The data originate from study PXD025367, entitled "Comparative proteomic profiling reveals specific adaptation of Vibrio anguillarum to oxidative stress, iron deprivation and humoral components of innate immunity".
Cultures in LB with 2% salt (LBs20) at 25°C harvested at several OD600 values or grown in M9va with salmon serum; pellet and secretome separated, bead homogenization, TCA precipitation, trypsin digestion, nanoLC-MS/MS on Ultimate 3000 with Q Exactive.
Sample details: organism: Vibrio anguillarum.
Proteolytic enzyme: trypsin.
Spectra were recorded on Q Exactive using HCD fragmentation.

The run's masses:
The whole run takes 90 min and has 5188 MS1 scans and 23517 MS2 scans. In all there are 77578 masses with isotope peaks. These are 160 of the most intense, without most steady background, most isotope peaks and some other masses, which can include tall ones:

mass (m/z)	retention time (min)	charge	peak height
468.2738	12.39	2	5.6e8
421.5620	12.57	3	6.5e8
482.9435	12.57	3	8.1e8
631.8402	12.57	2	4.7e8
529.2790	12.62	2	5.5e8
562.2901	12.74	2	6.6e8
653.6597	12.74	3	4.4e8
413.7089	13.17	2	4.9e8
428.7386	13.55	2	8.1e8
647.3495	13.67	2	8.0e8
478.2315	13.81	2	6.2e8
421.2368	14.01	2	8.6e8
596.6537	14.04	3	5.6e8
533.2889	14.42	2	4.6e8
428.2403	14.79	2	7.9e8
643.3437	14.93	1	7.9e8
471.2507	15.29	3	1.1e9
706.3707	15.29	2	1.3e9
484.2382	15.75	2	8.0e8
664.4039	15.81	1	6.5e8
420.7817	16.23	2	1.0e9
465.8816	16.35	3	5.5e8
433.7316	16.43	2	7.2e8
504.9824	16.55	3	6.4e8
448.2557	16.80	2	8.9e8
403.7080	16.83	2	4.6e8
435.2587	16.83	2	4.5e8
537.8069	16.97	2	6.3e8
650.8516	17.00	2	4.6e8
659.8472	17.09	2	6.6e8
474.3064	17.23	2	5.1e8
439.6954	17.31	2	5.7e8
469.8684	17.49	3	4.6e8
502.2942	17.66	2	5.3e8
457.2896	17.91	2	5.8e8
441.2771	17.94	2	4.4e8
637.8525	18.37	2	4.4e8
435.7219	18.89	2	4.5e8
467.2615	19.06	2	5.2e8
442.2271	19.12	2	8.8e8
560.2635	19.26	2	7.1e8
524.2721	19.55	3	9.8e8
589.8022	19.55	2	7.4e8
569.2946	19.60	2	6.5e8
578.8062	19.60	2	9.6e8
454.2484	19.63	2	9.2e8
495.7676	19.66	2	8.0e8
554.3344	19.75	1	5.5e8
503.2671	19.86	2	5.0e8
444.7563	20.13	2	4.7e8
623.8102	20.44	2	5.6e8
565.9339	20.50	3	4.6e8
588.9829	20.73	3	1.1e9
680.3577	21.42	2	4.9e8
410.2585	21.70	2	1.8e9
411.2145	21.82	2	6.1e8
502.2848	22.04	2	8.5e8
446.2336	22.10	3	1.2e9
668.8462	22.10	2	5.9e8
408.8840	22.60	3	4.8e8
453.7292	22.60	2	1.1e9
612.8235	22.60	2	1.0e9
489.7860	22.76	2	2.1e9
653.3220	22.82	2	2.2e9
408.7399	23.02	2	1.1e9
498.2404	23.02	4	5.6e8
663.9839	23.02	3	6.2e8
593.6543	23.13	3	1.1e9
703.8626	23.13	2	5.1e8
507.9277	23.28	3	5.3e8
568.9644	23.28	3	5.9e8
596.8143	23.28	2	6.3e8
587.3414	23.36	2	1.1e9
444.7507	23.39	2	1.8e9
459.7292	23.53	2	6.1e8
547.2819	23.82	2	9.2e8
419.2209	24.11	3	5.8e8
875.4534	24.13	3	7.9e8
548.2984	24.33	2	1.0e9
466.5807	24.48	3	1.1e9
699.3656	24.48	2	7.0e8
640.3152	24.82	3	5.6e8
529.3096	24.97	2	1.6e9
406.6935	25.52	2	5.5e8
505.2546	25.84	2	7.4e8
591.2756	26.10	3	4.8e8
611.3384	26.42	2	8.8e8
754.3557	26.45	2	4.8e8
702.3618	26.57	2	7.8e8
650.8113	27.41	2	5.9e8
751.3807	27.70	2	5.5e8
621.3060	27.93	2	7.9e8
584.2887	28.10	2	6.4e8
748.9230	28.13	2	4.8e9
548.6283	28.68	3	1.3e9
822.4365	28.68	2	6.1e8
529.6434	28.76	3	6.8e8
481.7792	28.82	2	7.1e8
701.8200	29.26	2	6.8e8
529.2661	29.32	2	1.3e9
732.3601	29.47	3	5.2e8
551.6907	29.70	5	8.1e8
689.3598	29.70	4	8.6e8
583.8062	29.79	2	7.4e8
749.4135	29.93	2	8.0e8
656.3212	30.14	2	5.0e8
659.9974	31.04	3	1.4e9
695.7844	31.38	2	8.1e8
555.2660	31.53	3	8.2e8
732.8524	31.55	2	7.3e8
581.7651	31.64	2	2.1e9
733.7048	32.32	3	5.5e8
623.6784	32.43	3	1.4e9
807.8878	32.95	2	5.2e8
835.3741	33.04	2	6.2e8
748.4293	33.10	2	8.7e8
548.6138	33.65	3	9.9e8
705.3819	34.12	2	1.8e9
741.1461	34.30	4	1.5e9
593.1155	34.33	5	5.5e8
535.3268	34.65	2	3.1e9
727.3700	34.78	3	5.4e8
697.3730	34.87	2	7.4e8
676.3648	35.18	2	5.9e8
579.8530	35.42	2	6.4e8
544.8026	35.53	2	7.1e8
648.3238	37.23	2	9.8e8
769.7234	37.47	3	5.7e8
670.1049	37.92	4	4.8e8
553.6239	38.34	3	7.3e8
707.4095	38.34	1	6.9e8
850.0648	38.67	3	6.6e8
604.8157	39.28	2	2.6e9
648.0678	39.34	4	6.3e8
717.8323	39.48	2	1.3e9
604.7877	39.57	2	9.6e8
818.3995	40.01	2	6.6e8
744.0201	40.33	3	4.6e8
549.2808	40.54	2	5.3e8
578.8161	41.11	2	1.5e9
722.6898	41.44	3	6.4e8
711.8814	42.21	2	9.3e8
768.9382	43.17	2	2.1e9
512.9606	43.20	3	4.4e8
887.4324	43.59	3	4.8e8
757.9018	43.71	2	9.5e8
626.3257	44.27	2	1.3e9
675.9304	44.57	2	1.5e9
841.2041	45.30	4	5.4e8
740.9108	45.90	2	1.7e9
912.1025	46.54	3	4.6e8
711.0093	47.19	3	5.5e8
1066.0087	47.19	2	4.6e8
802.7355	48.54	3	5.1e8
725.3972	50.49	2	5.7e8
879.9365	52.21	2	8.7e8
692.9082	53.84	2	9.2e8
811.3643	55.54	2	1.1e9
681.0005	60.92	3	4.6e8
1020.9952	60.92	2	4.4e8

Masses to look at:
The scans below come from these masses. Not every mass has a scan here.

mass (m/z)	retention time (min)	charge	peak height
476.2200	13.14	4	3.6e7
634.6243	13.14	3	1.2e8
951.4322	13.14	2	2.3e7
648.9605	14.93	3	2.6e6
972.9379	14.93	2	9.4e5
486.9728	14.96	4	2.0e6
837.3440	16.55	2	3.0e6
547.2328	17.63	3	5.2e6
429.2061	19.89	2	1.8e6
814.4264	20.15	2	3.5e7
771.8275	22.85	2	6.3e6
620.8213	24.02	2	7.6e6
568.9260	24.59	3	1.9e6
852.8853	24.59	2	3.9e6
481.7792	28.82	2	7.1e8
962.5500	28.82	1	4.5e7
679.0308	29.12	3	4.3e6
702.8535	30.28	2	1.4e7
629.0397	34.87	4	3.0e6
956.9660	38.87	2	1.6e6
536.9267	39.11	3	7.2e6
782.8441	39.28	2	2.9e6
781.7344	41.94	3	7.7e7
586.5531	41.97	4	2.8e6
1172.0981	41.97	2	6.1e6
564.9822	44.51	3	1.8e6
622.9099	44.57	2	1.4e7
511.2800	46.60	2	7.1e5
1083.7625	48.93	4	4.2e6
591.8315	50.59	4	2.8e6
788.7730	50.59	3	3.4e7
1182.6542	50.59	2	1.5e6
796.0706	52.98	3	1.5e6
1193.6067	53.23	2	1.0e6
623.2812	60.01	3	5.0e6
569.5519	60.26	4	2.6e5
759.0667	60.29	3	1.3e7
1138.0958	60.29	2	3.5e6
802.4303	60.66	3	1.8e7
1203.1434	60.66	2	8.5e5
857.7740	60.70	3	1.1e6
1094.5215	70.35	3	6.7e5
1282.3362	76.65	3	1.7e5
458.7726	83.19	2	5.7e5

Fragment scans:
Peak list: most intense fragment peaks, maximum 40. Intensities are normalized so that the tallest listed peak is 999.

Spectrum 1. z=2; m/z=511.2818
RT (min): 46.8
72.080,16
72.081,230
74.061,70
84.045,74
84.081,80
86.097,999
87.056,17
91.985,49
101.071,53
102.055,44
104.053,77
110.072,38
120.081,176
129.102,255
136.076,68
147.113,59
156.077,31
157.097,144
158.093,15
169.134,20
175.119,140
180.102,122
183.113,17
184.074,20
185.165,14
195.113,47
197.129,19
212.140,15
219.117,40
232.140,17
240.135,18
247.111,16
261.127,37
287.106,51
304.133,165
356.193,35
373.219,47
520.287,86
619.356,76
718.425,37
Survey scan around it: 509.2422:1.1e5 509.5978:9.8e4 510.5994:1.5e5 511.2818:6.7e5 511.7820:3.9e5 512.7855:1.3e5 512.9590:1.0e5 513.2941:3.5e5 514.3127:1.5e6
Best match: [Carbamyl]-LM[Oxidation]VVFPTR
Estimated confidence: very likely
Explained peaks:
72.08  immonium V
74.06  immonium T
86.10  immonium L/I
104.05  immonium M
120.08  immonium F
129.10  a1
157.10  b1
158.09  y1-NH3
175.12  y1
219.12  int M[Oxidation]V-CO
240.14  b2-CH4SO
247.11  int M[Oxidation]V
304.13  b2
356.19  y3-NH3
373.22  y3
520.29  y4
619.36  y5
718.43  y6

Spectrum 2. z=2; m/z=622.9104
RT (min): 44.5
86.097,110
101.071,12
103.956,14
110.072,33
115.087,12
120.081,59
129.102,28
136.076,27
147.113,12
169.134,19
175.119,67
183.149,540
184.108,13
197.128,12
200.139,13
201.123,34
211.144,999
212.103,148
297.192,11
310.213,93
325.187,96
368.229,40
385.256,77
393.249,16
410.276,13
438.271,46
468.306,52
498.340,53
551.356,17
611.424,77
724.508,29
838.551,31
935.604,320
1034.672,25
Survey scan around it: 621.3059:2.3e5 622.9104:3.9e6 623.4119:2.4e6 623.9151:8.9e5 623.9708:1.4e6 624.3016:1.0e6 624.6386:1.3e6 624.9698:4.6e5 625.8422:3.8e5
Best match: PLVPNILIPIR
Estimated confidence: toss-up
Other possibilities: PLVPNIIIPIR, toss-up
Explained peaks, taking the likeliest candidate:
86.10  immonium L/I
169.13  int VP-CO
175.12  y1
183.15  a2
184.11  int PN-CO
197.13  int VP
211.14  b2
212.10  int PN
310.21  b3
325.19  int PNI
368.23  y3-NH3
385.26  y3
438.27  int PNIL
468.31  y8^2
498.34  y4
551.36  int PNILI
611.42  y5
724.51  y6
838.55  y7
935.60  y8
1034.67  y9

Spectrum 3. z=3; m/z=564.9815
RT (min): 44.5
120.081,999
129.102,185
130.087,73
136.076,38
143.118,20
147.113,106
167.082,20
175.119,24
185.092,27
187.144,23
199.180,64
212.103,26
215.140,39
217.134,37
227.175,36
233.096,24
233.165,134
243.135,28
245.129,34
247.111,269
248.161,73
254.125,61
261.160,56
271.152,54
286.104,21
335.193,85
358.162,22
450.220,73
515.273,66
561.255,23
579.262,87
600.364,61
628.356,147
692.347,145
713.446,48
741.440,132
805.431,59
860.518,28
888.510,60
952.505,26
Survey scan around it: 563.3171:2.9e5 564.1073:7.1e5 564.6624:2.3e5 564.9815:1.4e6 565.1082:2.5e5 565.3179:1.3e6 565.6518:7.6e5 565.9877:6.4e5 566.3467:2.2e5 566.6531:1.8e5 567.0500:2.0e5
Best match: NRPFLLFILEDSTK
Estimated confidence: near certain
Explained peaks:
120.08  immonium F
129.10  y1-H2O
130.09  y1-NH3
147.11  y1
199.18  int LL-CO
215.14  int LE-CO
217.13  int PF-CO
227.18  int LL
233.17  int FL-CO
243.14  int LE
245.13  int PF
248.16  y2
254.13  b2-NH3
261.16  int FL
271.15  b2
335.19  y3
358.16  int LED
450.22  y4
515.27  b4
561.26  y5-H2O
579.26  y5
600.36  a5
628.36  b5
692.35  y6
713.45  a6
741.44  b6
805.43  y7
860.52  a7
888.51  b7
952.51  y8

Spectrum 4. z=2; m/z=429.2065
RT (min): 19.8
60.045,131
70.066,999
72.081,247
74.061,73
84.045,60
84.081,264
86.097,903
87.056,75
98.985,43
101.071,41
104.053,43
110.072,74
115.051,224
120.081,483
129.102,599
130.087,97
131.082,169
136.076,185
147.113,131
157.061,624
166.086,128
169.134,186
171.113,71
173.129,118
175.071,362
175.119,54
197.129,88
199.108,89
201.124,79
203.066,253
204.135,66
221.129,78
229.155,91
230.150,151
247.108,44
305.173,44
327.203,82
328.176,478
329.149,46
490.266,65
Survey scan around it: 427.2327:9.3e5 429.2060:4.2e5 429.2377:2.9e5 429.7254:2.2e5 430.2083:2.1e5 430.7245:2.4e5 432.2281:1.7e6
Best match: SDPTKYF
Estimated confidence: likely
Explained peaks:
60.05  a1
70.07  immonium P
74.06  immonium T
84.08  immonium K-NH3
120.08  immonium F
136.08  immonium Y
166.09  y1
175.07  a2
203.07  b2
327.20  int PTK
328.18  y5^2
329.15  y2
490.27  int PTKY

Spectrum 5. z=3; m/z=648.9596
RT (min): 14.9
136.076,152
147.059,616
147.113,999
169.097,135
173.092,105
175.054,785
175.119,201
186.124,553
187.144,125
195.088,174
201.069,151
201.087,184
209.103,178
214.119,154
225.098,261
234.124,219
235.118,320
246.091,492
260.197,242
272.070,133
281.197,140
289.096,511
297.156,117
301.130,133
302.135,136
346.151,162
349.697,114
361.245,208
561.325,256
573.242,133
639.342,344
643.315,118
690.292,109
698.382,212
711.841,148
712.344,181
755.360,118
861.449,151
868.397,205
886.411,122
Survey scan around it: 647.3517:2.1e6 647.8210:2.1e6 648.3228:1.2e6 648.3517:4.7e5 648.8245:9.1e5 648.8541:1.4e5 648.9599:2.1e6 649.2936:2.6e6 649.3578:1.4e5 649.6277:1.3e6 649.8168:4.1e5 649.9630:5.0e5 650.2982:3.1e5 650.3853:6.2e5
Best match: [Carbamyl]-MNFSHGTHEYHAETIK
Estimated confidence: very likely
Explained peaks:
136.08  immonium Y
147.06  a1
147.11  y1
173.09  int AE-CO
175.05  b1
195.09  int HG
201.09  int AE
209.10  int HA
225.10  int SH
260.20  y2
272.07  b2-NH3
289.10  b2
301.13  int YH
302.14  int AET
349.70  y6^2
361.25  y3
561.33  y5
643.32  y11^2
698.38  y6
711.84  y12^2
712.34  y12^2 iso1
755.36  y13^2
861.45  y7

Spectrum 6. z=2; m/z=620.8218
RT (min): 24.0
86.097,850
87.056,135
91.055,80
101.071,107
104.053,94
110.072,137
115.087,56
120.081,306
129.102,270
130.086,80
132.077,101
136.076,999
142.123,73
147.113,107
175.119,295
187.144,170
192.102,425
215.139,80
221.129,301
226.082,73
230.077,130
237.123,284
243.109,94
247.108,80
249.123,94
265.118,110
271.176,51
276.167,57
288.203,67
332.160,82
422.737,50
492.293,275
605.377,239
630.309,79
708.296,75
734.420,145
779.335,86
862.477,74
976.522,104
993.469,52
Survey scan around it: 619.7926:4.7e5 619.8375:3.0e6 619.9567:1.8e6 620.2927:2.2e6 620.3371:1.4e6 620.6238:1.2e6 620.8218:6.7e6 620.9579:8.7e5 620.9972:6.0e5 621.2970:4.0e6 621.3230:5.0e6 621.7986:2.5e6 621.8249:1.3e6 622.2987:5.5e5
Best match: YTNQELGFIR
Estimated confidence: near certain
Explained peaks:
86.10  immonium L/I
87.06  immonium N
101.07  immonium Q
120.08  immonium F
136.08  immonium Y
175.12  y1
237.12  a2
243.11  int NQ
247.11  b2-H2O
265.12  b2
271.18  y2-NH3
288.20  y2
422.74  y7-H2O^2
492.29  y4
605.38  y5
734.42  y6
862.48  y7
976.52  y8

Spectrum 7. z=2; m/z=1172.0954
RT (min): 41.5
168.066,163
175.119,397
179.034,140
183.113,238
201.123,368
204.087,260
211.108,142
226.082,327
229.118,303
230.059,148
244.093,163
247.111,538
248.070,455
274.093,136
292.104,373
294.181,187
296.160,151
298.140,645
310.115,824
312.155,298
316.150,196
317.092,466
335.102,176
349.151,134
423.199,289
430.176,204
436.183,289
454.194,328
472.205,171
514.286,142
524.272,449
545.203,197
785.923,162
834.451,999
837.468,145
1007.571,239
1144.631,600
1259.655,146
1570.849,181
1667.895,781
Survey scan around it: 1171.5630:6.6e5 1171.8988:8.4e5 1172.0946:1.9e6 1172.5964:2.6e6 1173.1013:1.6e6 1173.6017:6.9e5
Best match: EVSC[Carbamidomethyl]SIPPTIDHGIITFAVMR
Estimated confidence: very likely
Explained peaks:
175.12  y1
201.12  a2
211.11  b2-H2O
229.12  b2
230.06  int SC[Carbamidomethyl]-H2O
248.07  int SC[Carbamidomethyl]
296.16  int PPT
298.14  b3-H2O
310.12  int DHG
316.15  b3
317.09  int SC[Carbamidomethyl]S-H2O
335.10  int SC[Carbamidomethyl]S
423.20  int IDHG
524.27  int PPTID
545.20  b5-H2O
785.92  y14^2
834.45  y15^2
837.47  y7
1007.57  y9
1144.63  y10
1259.66  y11
1570.85  y14
1667.90  y15

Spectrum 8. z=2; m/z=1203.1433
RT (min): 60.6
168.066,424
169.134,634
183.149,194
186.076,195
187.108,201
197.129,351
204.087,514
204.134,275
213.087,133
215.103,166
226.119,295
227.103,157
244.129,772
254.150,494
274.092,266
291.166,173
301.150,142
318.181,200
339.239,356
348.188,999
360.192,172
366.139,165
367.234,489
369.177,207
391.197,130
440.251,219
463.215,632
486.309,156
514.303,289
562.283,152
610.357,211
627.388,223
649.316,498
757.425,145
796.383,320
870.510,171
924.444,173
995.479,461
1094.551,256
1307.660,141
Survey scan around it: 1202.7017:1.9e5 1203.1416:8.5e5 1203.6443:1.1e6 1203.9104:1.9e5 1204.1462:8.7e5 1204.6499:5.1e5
Best match: KDPVGLFLLDNVVAQFSVDGSGK
Estimated confidence: near certain
Explained peaks:
169.13  int PV-CO
187.11  y2-NH3
197.13  int PV
204.13  y2
213.09  int DP
215.10  int VD
226.12  b2-H2O
227.10  b2-NH3
244.13  b2
254.15  int PVG
291.17  y3
318.18  int GLF
348.19  y4
367.23  int PVGL
369.18  int DPVG
440.25  b4
463.22  y5
514.30  int PVGLF
562.28  y6
610.36  b6
627.39  int PVGLFL
649.32  y7
757.43  b7
796.38  y8
870.51  b8
924.44  y9
995.48  y10
1094.55  y11
1307.66  y13

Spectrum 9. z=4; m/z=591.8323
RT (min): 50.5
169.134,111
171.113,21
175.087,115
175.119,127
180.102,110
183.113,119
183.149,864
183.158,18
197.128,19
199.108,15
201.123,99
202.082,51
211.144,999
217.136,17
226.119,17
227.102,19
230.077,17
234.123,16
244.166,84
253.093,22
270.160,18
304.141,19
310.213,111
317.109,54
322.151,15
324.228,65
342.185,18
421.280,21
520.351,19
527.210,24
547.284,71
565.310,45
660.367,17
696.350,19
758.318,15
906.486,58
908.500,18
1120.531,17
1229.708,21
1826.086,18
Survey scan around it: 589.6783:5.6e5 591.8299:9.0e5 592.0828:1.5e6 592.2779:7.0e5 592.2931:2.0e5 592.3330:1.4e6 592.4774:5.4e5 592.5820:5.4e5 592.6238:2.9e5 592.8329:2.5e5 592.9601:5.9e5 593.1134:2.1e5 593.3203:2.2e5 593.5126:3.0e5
Best match: EVSNDAPIPLVPLIPLMPSHPK
Estimated confidence: toss-up
Explained peaks:
201.12  a2
226.12  y4-NH3^2
244.17  y2
527.21  b5-H2O
565.31  y5
696.35  y6
906.49  y8
1229.71  y11

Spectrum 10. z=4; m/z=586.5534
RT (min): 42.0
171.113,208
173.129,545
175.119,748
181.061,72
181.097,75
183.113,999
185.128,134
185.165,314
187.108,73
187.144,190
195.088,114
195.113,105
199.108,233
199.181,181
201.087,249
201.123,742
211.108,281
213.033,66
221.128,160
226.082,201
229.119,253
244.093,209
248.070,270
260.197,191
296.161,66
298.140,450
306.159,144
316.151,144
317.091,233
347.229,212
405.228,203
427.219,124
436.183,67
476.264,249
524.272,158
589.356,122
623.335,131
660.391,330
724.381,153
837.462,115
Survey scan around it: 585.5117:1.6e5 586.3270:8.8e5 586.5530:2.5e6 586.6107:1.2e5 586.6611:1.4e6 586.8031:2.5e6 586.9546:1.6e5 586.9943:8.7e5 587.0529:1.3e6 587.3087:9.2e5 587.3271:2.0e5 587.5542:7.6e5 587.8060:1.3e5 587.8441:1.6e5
Same neutral mass as scan 7, in a different charge state and at about the same time. Recurring here: that scan's b2, b3, y1 and y7.
Best match: EVSC[Carbamidomethyl]SIPPTIDHGIITFAVMR
Estimated confidence: very likely
Explained peaks:
175.12  y1
201.12  a2
211.11  b2-H2O
229.12  b2
296.16  int PPT
298.14  b3-H2O
306.16  y2
316.15  b3
405.23  y3
427.22  int PTID
476.26  y4
524.27  int PPTID
623.34  y5
724.38  y6
837.46  y7

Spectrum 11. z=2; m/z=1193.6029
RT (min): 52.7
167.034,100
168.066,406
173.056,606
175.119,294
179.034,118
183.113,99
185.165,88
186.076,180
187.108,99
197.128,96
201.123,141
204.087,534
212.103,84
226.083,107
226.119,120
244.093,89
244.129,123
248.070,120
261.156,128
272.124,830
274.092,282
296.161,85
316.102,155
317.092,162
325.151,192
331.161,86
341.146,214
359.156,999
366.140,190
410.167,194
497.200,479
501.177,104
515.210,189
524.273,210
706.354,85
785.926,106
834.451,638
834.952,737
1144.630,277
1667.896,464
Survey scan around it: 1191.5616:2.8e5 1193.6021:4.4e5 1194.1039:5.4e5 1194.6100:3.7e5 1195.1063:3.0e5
Best match: [Carbamyl]-EVSC[Carbamidomethyl]SIPPTIDHGIITFAVMR
Estimated confidence: toss-up
Explained peaks:
173.06  b1
175.12  y1
183.11  int SI-H2O
187.11  int VS
201.12  int SI
244.13  a2
248.07  int SC[Carbamidomethyl]
272.12  b2
296.16  int PPT
331.16  a3
341.15  b3-H2O
359.16  b3
501.18  b4-H2O
524.27  int PPTID
785.93  y14^2
834.45  y15^2
834.95  y15^2 iso1
1144.63  y10
1667.90  y15

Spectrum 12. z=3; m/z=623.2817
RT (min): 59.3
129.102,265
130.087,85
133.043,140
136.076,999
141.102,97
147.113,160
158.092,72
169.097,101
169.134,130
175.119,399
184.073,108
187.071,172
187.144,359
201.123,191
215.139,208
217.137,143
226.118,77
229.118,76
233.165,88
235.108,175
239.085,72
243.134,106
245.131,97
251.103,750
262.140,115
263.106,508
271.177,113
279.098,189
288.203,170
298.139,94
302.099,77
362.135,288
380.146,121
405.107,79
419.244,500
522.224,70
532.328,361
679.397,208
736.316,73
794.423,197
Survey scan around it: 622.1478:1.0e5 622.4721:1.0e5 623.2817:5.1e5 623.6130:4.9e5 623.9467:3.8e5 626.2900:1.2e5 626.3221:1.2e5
Best match: DLC[Carbamidomethyl]DELC[Carbamidomethyl]LIDVMEDK
Estimated confidence: likely
Explained peaks:
129.10  y1-H2O
130.09  y1-NH3
133.04  immonium C(cam)
147.11  y1
201.12  a2
229.12  b2
262.14  y2
522.22  y4
736.32  y6

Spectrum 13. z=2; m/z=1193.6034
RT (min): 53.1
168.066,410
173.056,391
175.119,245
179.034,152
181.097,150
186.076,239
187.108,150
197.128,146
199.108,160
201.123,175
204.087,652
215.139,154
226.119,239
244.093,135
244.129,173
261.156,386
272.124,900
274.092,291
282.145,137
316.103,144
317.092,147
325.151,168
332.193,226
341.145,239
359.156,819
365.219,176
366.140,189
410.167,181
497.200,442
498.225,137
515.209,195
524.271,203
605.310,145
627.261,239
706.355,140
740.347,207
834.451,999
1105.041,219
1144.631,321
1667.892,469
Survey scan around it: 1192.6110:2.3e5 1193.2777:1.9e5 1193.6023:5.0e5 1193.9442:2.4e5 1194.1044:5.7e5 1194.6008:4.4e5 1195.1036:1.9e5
Best match: [Carbamyl]-EVSC[Carbamidomethyl]SIPPTIDHGIITFAVMR
Estimated confidence: toss-up
Explained peaks:
173.06  b1
175.12  y1
181.10  int PT-H2O
187.11  int VS
197.13  int TI-H2O
199.11  int PT
201.12  int SI
215.14  int TI
244.13  a2
272.12  b2
341.15  b3-H2O
359.16  b3
524.27  int PPTID
834.45  y15^2
1144.63  y10
1667.89  y15

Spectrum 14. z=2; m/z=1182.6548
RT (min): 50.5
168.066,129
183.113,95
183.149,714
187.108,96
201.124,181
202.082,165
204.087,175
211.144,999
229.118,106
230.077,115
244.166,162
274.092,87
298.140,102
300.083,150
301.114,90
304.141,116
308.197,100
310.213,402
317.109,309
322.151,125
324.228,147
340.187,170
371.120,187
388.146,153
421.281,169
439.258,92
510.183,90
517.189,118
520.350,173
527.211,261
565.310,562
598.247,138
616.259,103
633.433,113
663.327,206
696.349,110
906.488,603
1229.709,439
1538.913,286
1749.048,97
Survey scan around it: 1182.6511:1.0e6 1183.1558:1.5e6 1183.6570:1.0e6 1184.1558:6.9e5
Best match: EVSNDAPIPLVPLIPLMPSHPK
Estimated confidence: very likely
Explained peaks:
201.12  a2
229.12  b2
244.17  y2
298.14  b3-H2O
301.11  int NDA
304.14  int PSH-H2O
308.20  int PIP
310.21  int PLV
317.11  int SND
322.15  int PSH
324.23  int IPL
388.15  int SNDA
421.28  int PIPL
520.35  int PIPLV
527.21  b5-H2O
565.31  y5
598.25  b6-H2O
616.26  b6
633.43  int PLVPLI
663.33  int PLMPSH
696.35  y6
906.49  y8
1229.71  y11
1538.91  y14
1749.05  y16

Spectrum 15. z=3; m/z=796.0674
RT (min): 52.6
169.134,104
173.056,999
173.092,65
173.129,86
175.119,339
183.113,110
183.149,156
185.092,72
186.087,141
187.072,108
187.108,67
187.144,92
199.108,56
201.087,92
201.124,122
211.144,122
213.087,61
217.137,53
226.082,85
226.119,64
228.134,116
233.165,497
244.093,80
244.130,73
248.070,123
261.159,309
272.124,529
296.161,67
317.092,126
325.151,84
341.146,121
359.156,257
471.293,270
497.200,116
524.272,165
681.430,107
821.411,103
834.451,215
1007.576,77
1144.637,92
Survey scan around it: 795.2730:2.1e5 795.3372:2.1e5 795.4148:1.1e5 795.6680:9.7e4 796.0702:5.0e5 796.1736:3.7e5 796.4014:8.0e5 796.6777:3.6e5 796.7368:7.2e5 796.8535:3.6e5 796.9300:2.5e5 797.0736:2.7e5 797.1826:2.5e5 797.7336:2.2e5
Best match: [Carbamyl]-EVSC[Carbamidomethyl]SIPPTIDHGIITFAVMR
Estimated confidence: toss-up
Explained peaks:
173.06  b1
173.13  int SI-CO
175.12  y1
183.11  int SI-H2O
183.15  int IP-CO
187.11  int VS
199.11  int PT
201.12  int SI
211.14  int IP
244.13  a2
248.07  int SC[Carbamidomethyl]
272.12  b2
296.16  int PPT
341.15  b3-H2O
359.16  b3
524.27  int PPTID
834.45  y15^2
1007.58  y9
1144.64  y10

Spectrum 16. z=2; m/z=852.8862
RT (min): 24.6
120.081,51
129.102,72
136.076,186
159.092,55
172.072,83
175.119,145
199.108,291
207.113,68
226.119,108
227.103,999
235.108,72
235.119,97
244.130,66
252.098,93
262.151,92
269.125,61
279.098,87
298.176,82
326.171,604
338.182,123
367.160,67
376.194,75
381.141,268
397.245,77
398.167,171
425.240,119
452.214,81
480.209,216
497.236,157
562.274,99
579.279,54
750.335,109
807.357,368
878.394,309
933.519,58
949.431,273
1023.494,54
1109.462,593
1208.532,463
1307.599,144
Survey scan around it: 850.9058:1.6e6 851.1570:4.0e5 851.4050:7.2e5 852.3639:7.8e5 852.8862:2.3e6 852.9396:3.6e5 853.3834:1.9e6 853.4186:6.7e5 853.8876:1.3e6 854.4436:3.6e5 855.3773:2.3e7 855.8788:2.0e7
Best match: GNPQ[Deamidated]VVC[Carbamidomethyl]AAGGMWNSR
Estimated confidence: very likely
Other possibilities: GN[Deamidated]PQVVC[Carbamidomethyl]AAGGMWNSR, long shot
Explained peaks, taking the likeliest candidate:
159.09  immonium W
172.07  b2
175.12  y1
199.11  int PQ[Deamidated]-CO
227.10  int PQ[Deamidated]
252.10  b3-NH3
262.15  y2
269.13  b3
326.17  int PQ[Deamidated]V
376.19  y3
381.14  b4-NH3
398.17  b4
425.24  int PQ[Deamidated]VV
480.21  b5-NH3
497.24  b5
562.27  y4
579.28  b6-NH3
750.34  y6
807.36  y7
878.39  y8
949.43  y9
1109.46  y10
1208.53  y11
1307.60  y12

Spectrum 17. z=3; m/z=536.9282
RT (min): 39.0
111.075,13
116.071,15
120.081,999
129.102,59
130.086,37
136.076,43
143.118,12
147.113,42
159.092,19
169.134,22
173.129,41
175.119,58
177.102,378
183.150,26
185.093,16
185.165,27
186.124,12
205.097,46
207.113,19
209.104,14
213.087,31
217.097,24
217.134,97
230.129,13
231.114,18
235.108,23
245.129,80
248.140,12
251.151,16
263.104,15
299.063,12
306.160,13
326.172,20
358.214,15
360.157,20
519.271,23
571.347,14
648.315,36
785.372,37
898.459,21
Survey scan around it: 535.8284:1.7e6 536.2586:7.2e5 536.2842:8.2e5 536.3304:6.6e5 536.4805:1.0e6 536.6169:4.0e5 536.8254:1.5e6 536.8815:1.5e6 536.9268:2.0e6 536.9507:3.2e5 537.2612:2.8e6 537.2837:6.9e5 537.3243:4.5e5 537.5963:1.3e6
Best match: GFFDPFLHENVMR
Estimated confidence: near certain
Explained peaks:
120.08  immonium F
175.12  y1
177.10  a2
185.09  int DP-CO
205.10  b2
213.09  int DP
217.13  int PF-CO
235.11  int FD-CO
245.13  int PF
251.15  int LH
263.10  int FD
306.16  y2
358.21  int PFL
360.16  int FDP
519.27  y4
648.32  y5
785.37  y6
898.46  y7

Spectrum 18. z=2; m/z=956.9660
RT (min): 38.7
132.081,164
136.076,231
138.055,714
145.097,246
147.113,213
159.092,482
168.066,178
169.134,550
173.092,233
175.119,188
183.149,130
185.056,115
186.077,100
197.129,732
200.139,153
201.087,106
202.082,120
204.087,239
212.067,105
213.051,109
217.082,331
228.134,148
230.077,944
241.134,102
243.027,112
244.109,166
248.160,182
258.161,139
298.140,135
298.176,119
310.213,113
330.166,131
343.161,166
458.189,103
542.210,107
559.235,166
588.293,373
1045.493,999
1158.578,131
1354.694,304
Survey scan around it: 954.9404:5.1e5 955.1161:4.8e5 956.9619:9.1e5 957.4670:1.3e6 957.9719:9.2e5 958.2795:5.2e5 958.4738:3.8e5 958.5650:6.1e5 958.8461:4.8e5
Best match: DNLDTPVIPSC[Carbamidomethyl]IPVC[Carbamidomethyl]GR
Estimated confidence: near certain
Explained peaks:
175.12  y1
202.08  a2
212.07  b2-H2O
213.05  b2-NH3
230.08  b2
298.18  int TPV
310.21  int PVI
330.17  int LDT
343.16  b3
458.19  b4
542.21  b5-NH3
559.24  b5
588.29  y5
1045.49  y9
1158.58  y10
1354.69  y12

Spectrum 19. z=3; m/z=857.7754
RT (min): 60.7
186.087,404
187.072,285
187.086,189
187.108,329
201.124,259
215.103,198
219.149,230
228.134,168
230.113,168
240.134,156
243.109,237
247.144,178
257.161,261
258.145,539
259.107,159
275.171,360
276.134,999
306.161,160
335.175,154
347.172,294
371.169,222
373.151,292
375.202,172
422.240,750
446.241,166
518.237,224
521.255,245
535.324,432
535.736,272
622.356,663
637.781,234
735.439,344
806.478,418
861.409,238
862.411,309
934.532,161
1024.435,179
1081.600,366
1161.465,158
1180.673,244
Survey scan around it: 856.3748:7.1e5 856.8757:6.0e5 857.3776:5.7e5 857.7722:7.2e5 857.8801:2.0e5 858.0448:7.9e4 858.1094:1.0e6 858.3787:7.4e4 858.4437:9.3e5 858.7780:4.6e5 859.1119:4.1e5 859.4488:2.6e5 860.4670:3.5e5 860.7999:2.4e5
Best match: ANGQFGNTQC[Carbamidomethyl]TIVVFQALSLFQK
Estimated confidence: near certain
Explained peaks:
186.09  b2
201.12  int LS
219.15  int VF-CO
230.11  int TQ
243.11  b3
247.14  int VF
257.16  y2-H2O
258.15  y2-NH3
275.17  y2
276.13  int QF
347.17  int FQA
371.17  b4
375.20  int VFQ
422.24  y3
446.24  int VFQA
518.24  b5
535.32  y4
622.36  y5
735.44  y6
806.48  y7
934.53  y8
1081.60  y9
1161.47  b11-H2O
1180.67  y10

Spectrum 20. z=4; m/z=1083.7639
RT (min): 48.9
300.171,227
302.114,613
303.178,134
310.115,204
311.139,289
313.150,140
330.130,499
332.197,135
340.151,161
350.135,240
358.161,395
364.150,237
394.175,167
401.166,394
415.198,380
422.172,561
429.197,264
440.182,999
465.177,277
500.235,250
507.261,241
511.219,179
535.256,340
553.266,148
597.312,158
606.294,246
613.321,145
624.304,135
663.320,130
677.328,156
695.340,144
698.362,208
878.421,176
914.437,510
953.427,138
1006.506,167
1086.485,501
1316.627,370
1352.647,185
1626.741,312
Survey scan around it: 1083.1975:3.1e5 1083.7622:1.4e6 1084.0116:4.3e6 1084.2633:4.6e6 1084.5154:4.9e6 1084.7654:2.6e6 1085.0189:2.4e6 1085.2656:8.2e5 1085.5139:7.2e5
Best match: EYFIAAEEVLWDYAPSQVNHGTGKPLNTDGDSETFFQR
Estimated confidence: very likely
Explained peaks:
300.17  int LW
302.11  int WD
303.18  y2
311.14  int YF
313.15  int PSQ
330.13  int AEE
332.20  int FIA
340.15  int EEV-H2O
350.14  int DYA
358.16  int EEV
401.17  int AAEE
415.20  int LWD
422.17  b3-H2O
429.20  int AEEV
440.18  b3
465.18  int WDY
535.26  b4-H2O
553.27  b4
597.31  y4
606.29  b5-H2O
624.30  b5
663.32  int PSQVNH
677.33  b6-H2O
695.34  b6
698.36  y5
914.44  y7
953.43  b8
1086.49  y9
1316.63  y24^2
1626.74  y14

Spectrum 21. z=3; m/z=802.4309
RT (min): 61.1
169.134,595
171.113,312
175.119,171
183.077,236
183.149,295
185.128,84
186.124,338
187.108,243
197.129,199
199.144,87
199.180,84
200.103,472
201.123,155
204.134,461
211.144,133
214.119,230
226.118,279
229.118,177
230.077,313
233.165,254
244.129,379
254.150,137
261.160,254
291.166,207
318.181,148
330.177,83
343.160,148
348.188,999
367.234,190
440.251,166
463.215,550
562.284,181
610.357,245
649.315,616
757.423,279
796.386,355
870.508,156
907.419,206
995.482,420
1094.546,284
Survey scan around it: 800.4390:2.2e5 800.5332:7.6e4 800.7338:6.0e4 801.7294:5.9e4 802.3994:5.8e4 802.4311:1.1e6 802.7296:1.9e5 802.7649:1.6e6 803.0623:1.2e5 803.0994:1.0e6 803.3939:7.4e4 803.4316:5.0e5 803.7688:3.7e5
Same neutral mass as scan 8, in a different charge state and at about the same time. Recurring here: scan 8's y3, y4, y5, y6, y7, y8, y10 and y11.
Best match: KDPVGLFLLDNVVAQFSVDGSGK
Estimated confidence: near certain
Explained peaks:
169.13  int PV-CO
171.11  int GL
186.12  y2-H2O
187.11  y2-NH3
197.13  int PV
199.14  int VV
200.10  int AQ
201.12  int LD-CO
204.13  y2
214.12  int NV
226.12  b2-H2O
229.12  int LD
230.08  int DN
233.17  int LF-CO
244.13  b2
254.15  int PVG
261.16  int LF
291.17  y3
318.18  int GLF
330.18  y4-H2O
343.16  int LDN
348.19  y4
367.23  int PVGL
440.25  b4
463.22  y5
562.28  y6
610.36  b6
649.32  y7
757.42  b7
796.39  y8
870.51  b8
907.42  y9-NH3
995.48  y10
1094.55  y11

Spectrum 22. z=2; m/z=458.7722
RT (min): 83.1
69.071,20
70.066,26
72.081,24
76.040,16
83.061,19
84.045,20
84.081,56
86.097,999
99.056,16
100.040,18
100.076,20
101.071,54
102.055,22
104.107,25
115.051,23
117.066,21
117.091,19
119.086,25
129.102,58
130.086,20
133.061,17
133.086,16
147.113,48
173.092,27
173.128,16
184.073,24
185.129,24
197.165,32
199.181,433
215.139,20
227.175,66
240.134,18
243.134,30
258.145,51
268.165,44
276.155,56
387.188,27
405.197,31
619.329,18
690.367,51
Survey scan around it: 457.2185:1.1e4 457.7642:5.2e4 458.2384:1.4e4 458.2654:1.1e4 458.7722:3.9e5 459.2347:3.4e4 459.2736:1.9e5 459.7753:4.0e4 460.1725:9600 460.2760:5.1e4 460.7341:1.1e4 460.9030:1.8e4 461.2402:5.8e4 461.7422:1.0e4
Best match: LIATIEEK
Estimated confidence: very likely
Explained peaks:
84.05  immonium E-H2O
84.08  immonium K-NH3
86.10  immonium L/I
102.06  immonium E
129.10  y1-H2O
130.09  y1-NH3
147.11  y1
173.09  int AT
185.13  int IA
199.18  a2
215.14  int TI
227.18  b2
243.13  int IE
258.15  y2-H2O
276.16  y2
387.19  y3-H2O
405.20  y3
619.33  y5
690.37  y6

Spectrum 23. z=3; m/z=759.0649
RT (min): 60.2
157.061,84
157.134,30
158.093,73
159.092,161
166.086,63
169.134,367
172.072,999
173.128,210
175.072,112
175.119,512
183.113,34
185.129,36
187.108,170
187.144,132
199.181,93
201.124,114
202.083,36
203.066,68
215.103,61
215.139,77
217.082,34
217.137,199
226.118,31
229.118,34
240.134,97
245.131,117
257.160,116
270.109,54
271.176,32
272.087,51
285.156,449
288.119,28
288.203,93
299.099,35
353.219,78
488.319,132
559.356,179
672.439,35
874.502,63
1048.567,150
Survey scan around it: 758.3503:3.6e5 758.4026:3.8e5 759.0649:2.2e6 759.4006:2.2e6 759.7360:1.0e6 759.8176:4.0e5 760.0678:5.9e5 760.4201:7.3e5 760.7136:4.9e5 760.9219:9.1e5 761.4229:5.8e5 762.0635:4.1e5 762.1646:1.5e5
Best match: GNLLADTIDNSISSDSLASLIR
Estimated confidence: very likely
Explained peaks:
157.06  int SS-H2O
157.13  int LA-CO
158.09  y1-NH3
172.07  b2
173.13  int SI-CO
175.07  int SS
175.12  y1
183.11  int SI-H2O
185.13  int LA
187.14  int TI-CO
201.12  int SI
202.08  int NS
203.07  int SD
215.14  int TI
217.08  int DT
229.12  int ID
257.16  a3
270.11  int ADT-H2O
271.18  y2-NH3
285.16  b3
288.12  int ADT
288.20  y2
488.32  y4
559.36  y5
672.44  y6
874.50  y8
1048.57  y10

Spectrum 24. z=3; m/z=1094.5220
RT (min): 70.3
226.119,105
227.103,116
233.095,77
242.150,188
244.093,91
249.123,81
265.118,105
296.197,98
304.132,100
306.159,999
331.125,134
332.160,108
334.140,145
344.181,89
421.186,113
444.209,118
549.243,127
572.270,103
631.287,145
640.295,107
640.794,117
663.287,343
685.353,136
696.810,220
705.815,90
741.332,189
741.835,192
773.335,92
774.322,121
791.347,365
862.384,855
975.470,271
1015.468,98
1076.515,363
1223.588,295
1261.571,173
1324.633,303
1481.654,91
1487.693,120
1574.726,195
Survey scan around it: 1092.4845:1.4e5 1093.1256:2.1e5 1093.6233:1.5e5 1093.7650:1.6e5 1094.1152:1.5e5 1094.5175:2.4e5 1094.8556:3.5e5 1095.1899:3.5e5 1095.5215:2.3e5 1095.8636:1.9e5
Best match: AAVSDQLDNTYTMALLSYTFTLAQNQDMR
Estimated confidence: near certain
Explained peaks:
233.10  int TM
242.15  b3
244.09  int DQ
249.12  int TF
265.12  int TY
304.13  int TMA
306.16  y2
331.13  int SDQ
421.19  y3
444.21  b5
549.24  y4
572.27  b6
663.29  y5
685.35  b7
773.34  y6-H2O
774.32  y6-NH3
791.35  y6
862.38  y7
975.47  y8
1015.47  b10
1076.52  y9
1223.59  y10
1261.57  b12-H2O
1324.63  y11
1481.65  b14
1487.69  y12
1574.73  y13

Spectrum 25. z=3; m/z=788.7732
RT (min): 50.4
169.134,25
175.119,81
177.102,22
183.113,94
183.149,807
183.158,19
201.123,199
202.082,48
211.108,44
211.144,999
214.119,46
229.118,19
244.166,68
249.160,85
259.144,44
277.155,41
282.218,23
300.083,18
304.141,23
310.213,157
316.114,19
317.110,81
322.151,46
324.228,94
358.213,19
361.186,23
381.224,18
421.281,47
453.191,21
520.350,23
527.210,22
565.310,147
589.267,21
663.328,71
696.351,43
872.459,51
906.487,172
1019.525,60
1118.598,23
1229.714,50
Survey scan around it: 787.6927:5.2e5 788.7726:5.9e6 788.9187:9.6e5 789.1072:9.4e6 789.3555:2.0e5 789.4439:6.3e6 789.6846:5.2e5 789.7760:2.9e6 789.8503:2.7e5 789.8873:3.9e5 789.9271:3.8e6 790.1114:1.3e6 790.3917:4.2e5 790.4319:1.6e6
The same neutral mass as scan 14, in a different charge state and at about the same time. Recurring here: scan 14's b2, y2, y5, y6, y8 and y11.
Best match: EVSNDAPIPLVPLIPLMPSHPK
Estimated confidence: very likely
Explained peaks:
201.12  a2
211.11  b2-H2O
229.12  b2
244.17  y2
304.14  int PSH-H2O
310.21  int PLV
317.11  int SND
322.15  int PSH
324.23  int IPL
381.22  y3
421.28  int PIPL
453.19  int MPSH
520.35  int PIPLV
527.21  b5-H2O
565.31  y5
663.33  int PLMPSH
696.35  y6
906.49  y8
1229.71  y11

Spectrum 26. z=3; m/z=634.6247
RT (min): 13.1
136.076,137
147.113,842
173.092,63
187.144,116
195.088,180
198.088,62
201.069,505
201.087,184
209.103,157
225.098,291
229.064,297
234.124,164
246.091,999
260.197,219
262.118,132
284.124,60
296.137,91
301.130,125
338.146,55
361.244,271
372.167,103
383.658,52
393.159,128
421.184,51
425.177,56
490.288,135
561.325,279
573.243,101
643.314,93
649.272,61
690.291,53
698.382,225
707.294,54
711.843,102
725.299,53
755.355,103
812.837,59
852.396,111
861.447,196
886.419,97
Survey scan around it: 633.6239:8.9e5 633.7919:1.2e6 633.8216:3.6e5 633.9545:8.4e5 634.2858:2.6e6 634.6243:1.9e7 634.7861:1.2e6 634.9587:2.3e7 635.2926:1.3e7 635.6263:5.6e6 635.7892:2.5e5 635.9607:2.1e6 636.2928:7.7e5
Relative to scan 5, the neutral mass is about 43.00 Da lighter. Shared peaks include scan 5's y2, y3, y5, y6, y7, y11^2, y12^2 and y13^2. Shifted by that mass: scan 5's b2 to 246.09.
Best match: MNFSHGTHEYHAETIK
Estimated confidence: near certain
Explained peaks:
136.08  immonium Y
147.11  y1
173.09  int AE-CO
195.09  int HG
201.09  int AE
209.10  int HA
225.10  int SH
229.06  b2-NH3
234.12  int NF-CO
246.09  b2
260.20  y2
262.12  int NF
296.14  int HGT
301.13  int YH
338.15  int HAE
361.24  y3
372.17  int FSH
393.16  b3
425.18  int GTHE
490.29  y4
561.33  y5
643.31  y11^2
698.38  y6
711.84  y12^2
755.36  y13^2
812.84  b14-H2O^2
861.45  y7

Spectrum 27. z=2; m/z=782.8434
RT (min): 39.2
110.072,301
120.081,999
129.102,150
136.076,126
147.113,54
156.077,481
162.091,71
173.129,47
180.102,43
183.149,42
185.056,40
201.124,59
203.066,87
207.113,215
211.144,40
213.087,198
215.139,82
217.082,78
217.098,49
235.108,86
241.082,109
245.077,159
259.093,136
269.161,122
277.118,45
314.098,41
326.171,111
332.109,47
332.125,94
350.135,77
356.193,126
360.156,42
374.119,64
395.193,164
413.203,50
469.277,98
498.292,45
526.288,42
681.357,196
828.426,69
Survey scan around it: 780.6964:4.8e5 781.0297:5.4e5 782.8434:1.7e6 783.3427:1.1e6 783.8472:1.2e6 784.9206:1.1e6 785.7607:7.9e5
Best match: FSDEEEFPDLSLH
Estimated confidence: near certain
Explained peaks:
110.07  immonium H
120.08  immonium F
156.08  y1
173.13  int LS-CO
185.06  int SD-H2O
201.12  int LS
203.07  int SD
207.11  a2
213.09  int PD
217.08  int DE-CO
217.10  b2-H2O
235.11  b2
241.08  int EE-H2O
245.08  int DE
259.09  int EE
269.16  y2
277.12  int EF
314.10  int SDE-H2O
326.17  int PDL
332.11  int SDE
332.13  b3-H2O
350.14  b3
356.19  y3
360.16  int FPD
374.12  int DEE
413.20  int PDLS
469.28  y4
526.29  int PDLSL
681.36  y6
828.43  y7

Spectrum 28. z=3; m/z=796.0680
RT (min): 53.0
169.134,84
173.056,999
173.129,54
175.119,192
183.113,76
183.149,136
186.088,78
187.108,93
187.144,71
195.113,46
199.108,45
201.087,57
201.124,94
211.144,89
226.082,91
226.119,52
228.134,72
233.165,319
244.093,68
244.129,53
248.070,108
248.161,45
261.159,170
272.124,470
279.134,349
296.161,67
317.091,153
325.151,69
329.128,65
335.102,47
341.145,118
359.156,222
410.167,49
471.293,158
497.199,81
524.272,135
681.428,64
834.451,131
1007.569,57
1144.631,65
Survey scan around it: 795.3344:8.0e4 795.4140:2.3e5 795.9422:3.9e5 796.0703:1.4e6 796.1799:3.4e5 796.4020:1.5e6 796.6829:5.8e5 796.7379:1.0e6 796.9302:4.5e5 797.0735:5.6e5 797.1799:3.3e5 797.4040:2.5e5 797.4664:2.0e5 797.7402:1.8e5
Best match: [Carbamyl]-EVSC[Carbamidomethyl]SIPPTIDHGIITFAVMR
Estimated confidence: toss-up
Explained peaks:
173.06  b1
173.13  int SI-CO
175.12  y1
183.11  int SI-H2O
183.15  int IP-CO
187.11  int VS
195.11  int PP
199.11  int PT
201.12  int SI
211.14  int IP
244.13  a2
248.07  int SC[Carbamidomethyl]
272.12  b2
296.16  int PPT
317.09  int SC[Carbamidomethyl]S-H2O
335.10  int SC[Carbamidomethyl]S
341.15  b3-H2O
359.16  b3
524.27  int PPTID
834.45  y15^2
1007.57  y9
1144.63  y10

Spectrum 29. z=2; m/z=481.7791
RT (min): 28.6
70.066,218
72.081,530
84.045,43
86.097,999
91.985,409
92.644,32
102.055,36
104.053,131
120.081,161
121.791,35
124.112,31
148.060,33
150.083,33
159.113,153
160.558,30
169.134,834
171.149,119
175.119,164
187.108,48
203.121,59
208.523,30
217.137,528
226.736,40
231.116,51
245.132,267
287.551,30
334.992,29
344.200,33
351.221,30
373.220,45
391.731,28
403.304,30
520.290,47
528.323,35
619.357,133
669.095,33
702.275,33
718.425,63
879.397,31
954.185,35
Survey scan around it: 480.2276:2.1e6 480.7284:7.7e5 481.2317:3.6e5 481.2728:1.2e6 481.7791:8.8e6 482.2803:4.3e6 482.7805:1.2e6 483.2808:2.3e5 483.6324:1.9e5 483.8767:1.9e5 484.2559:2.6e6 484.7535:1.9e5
Relative to scan 1, the neutral mass is about 59.01 Da lighter. Recurring here: that scan's y1, y3, y4, y5 and y6. Shifted by that mass: scan 1's b2 to 245.13.
Best match: LMVVFPTR
Estimated confidence: very likely
Explained peaks:
70.07  immonium P
72.08  immonium V
86.10  immonium L/I
104.05  immonium M
120.08  immonium F
175.12  y1
203.12  int MV-CO
217.14  a2
231.12  int MV
245.13  b2
344.20  b3
373.22  y3
520.29  y4
619.36  y5
718.43  y6

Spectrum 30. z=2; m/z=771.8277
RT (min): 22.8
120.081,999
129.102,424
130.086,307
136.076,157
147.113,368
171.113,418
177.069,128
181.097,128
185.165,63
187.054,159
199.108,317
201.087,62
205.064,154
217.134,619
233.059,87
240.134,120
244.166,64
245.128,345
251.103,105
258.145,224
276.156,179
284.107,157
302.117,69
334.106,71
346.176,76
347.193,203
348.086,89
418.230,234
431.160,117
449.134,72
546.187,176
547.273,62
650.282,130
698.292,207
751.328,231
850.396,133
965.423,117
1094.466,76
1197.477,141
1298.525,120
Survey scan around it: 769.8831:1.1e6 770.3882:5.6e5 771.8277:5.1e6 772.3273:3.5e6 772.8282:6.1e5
Best match: FPTCEDVTCEAAEK
Estimated confidence: near certain
Explained peaks:
120.08  immonium F
129.10  y1-H2O
130.09  y1-NH3
147.11  y1
171.11  int PT-CO
177.07  int TC-CO
181.10  int PT-H2O
187.05  int TC-H2O
199.11  int PT
201.09  int EA
205.06  int TC
217.13  a2
233.06  int CE
245.13  b2
258.15  y2-H2O
276.16  y2
284.11  int PTC-H2O
302.12  int PTC
334.11  int TCE
346.18  b3
347.19  y3
348.09  int CED
418.23  y4
431.16  int PTCE
449.13  int TCED
546.19  int PTCED
547.27  y5
650.28  y6
698.29  y13^2
751.33  y7
850.40  y8
965.42  y9
1094.47  y10
1197.48  y11
1298.53  y12

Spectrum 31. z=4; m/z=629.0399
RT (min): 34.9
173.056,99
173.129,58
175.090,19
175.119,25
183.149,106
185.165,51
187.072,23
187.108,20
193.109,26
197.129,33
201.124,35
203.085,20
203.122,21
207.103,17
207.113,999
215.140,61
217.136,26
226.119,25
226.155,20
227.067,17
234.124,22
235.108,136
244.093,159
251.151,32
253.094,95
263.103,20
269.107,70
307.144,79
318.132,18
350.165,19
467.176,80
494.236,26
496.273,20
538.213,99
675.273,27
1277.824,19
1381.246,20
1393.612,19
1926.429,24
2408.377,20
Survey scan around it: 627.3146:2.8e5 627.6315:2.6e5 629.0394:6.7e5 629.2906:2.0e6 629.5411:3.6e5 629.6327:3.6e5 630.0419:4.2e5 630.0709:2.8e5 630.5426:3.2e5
Best match: SFDQLHMVSETVHDVLHAC[Carbamidomethyl]C[Carbamidomethyl]K
Estimated confidence: very likely
Explained peaks:
173.13  int TV-CO
187.11  int VS
201.12  int TV
207.11  a2
235.11  b2
244.09  int DQ
251.15  int LH
253.09  int HD
263.10  int FD
269.11  int HM
307.14  y2
318.13  int SET
467.18  y3
494.24  int DQLH
538.21  y4
675.27  y5

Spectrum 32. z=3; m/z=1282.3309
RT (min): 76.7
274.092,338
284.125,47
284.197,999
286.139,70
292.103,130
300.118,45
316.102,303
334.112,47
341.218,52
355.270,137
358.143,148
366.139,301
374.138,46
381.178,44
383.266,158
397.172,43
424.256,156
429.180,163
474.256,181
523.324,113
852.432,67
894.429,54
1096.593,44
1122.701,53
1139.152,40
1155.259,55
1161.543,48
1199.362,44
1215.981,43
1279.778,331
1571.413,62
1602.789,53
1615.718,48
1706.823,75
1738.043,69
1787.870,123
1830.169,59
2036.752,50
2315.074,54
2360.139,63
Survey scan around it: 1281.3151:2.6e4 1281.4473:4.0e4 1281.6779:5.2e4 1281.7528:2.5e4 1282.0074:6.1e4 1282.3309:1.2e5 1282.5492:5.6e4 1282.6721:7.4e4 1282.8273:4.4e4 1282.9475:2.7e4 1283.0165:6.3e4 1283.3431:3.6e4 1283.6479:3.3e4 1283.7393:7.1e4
Best match: no peptide assigned

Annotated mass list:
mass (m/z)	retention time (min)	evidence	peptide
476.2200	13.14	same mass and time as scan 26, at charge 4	MNFSHGTHEYHAETIK
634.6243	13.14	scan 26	MNFSHGTHEYHAETIK
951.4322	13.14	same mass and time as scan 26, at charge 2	MNFSHGTHEYHAETIK
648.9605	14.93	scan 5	[Carbamyl]-MNFSHGTHEYHAETIK
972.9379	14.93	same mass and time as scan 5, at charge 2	[Carbamyl]-MNFSHGTHEYHAETIK
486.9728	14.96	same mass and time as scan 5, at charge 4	[Carbamyl]-MNFSHGTHEYHAETIK
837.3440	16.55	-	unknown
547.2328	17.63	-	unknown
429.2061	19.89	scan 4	SDPTKYF (uncertain)
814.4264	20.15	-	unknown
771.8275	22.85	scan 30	FPTCEDVTCEAAEK
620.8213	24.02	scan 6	YTNQELGFIR
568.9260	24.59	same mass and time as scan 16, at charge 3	GNPQ[Deamidated]VVC[Carbamidomethyl]AAGGMWNSR (site uncertain)
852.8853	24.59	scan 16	GNPQ[Deamidated]VVC[Carbamidomethyl]AAGGMWNSR (site uncertain)
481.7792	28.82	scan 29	LMVVFPTR
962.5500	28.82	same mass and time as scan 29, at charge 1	LMVVFPTR
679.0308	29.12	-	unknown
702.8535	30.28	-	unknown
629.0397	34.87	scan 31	SFDQLHMVSETVHDVLHAC[Carbamidomethyl]C[Carbamidomethyl]K
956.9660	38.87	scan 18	DNLDTPVIPSC[Carbamidomethyl]IPVC[Carbamidomethyl]GR
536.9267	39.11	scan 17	GFFDPFLHENVMR
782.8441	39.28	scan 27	FSDEEEFPDLSLH
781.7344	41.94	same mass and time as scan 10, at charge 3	EVSC[Carbamidomethyl]SIPPTIDHGIITFAVMR
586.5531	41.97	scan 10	EVSC[Carbamidomethyl]SIPPTIDHGIITFAVMR
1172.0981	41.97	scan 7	EVSC[Carbamidomethyl]SIPPTIDHGIITFAVMR
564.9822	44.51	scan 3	NRPFLLFILEDSTK
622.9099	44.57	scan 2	PLVPNILIPIR (I or L uncertain)
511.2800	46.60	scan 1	[Carbamyl]-LM[Oxidation]VVFPTR
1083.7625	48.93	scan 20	EYFIAAEEVLWDYAPSQVNHGTGKPLNTDGDSETFFQR
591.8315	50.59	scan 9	EVSNDAPIPLVPLIPLMPSHPK (uncertain)
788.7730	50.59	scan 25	EVSNDAPIPLVPLIPLMPSHPK
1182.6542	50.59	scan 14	EVSNDAPIPLVPLIPLMPSHPK
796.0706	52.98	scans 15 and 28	[Carbamyl]-EVSC[Carbamidomethyl]SIPPTIDHGIITFAVMR (only a guess)
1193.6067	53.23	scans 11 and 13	[Carbamyl]-EVSC[Carbamidomethyl]SIPPTIDHGIITFAVMR (only a guess)
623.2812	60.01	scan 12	DLC[Carbamidomethyl]DELC[Carbamidomethyl]LIDVMEDK (uncertain)
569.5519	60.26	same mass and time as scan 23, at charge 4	GNLLADTIDNSISSDSLASLIR
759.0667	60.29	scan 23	GNLLADTIDNSISSDSLASLIR
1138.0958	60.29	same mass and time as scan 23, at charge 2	GNLLADTIDNSISSDSLASLIR
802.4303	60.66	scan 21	KDPVGLFLLDNVVAQFSVDGSGK
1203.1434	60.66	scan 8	KDPVGLFLLDNVVAQFSVDGSGK
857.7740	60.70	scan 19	ANGQFGNTQC[Carbamidomethyl]TIVVFQALSLFQK
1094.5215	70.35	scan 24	AAVSDQLDNTYTMALLSYTFTLAQNQDMR
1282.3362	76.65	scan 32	unknown
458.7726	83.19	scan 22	LIATIEEK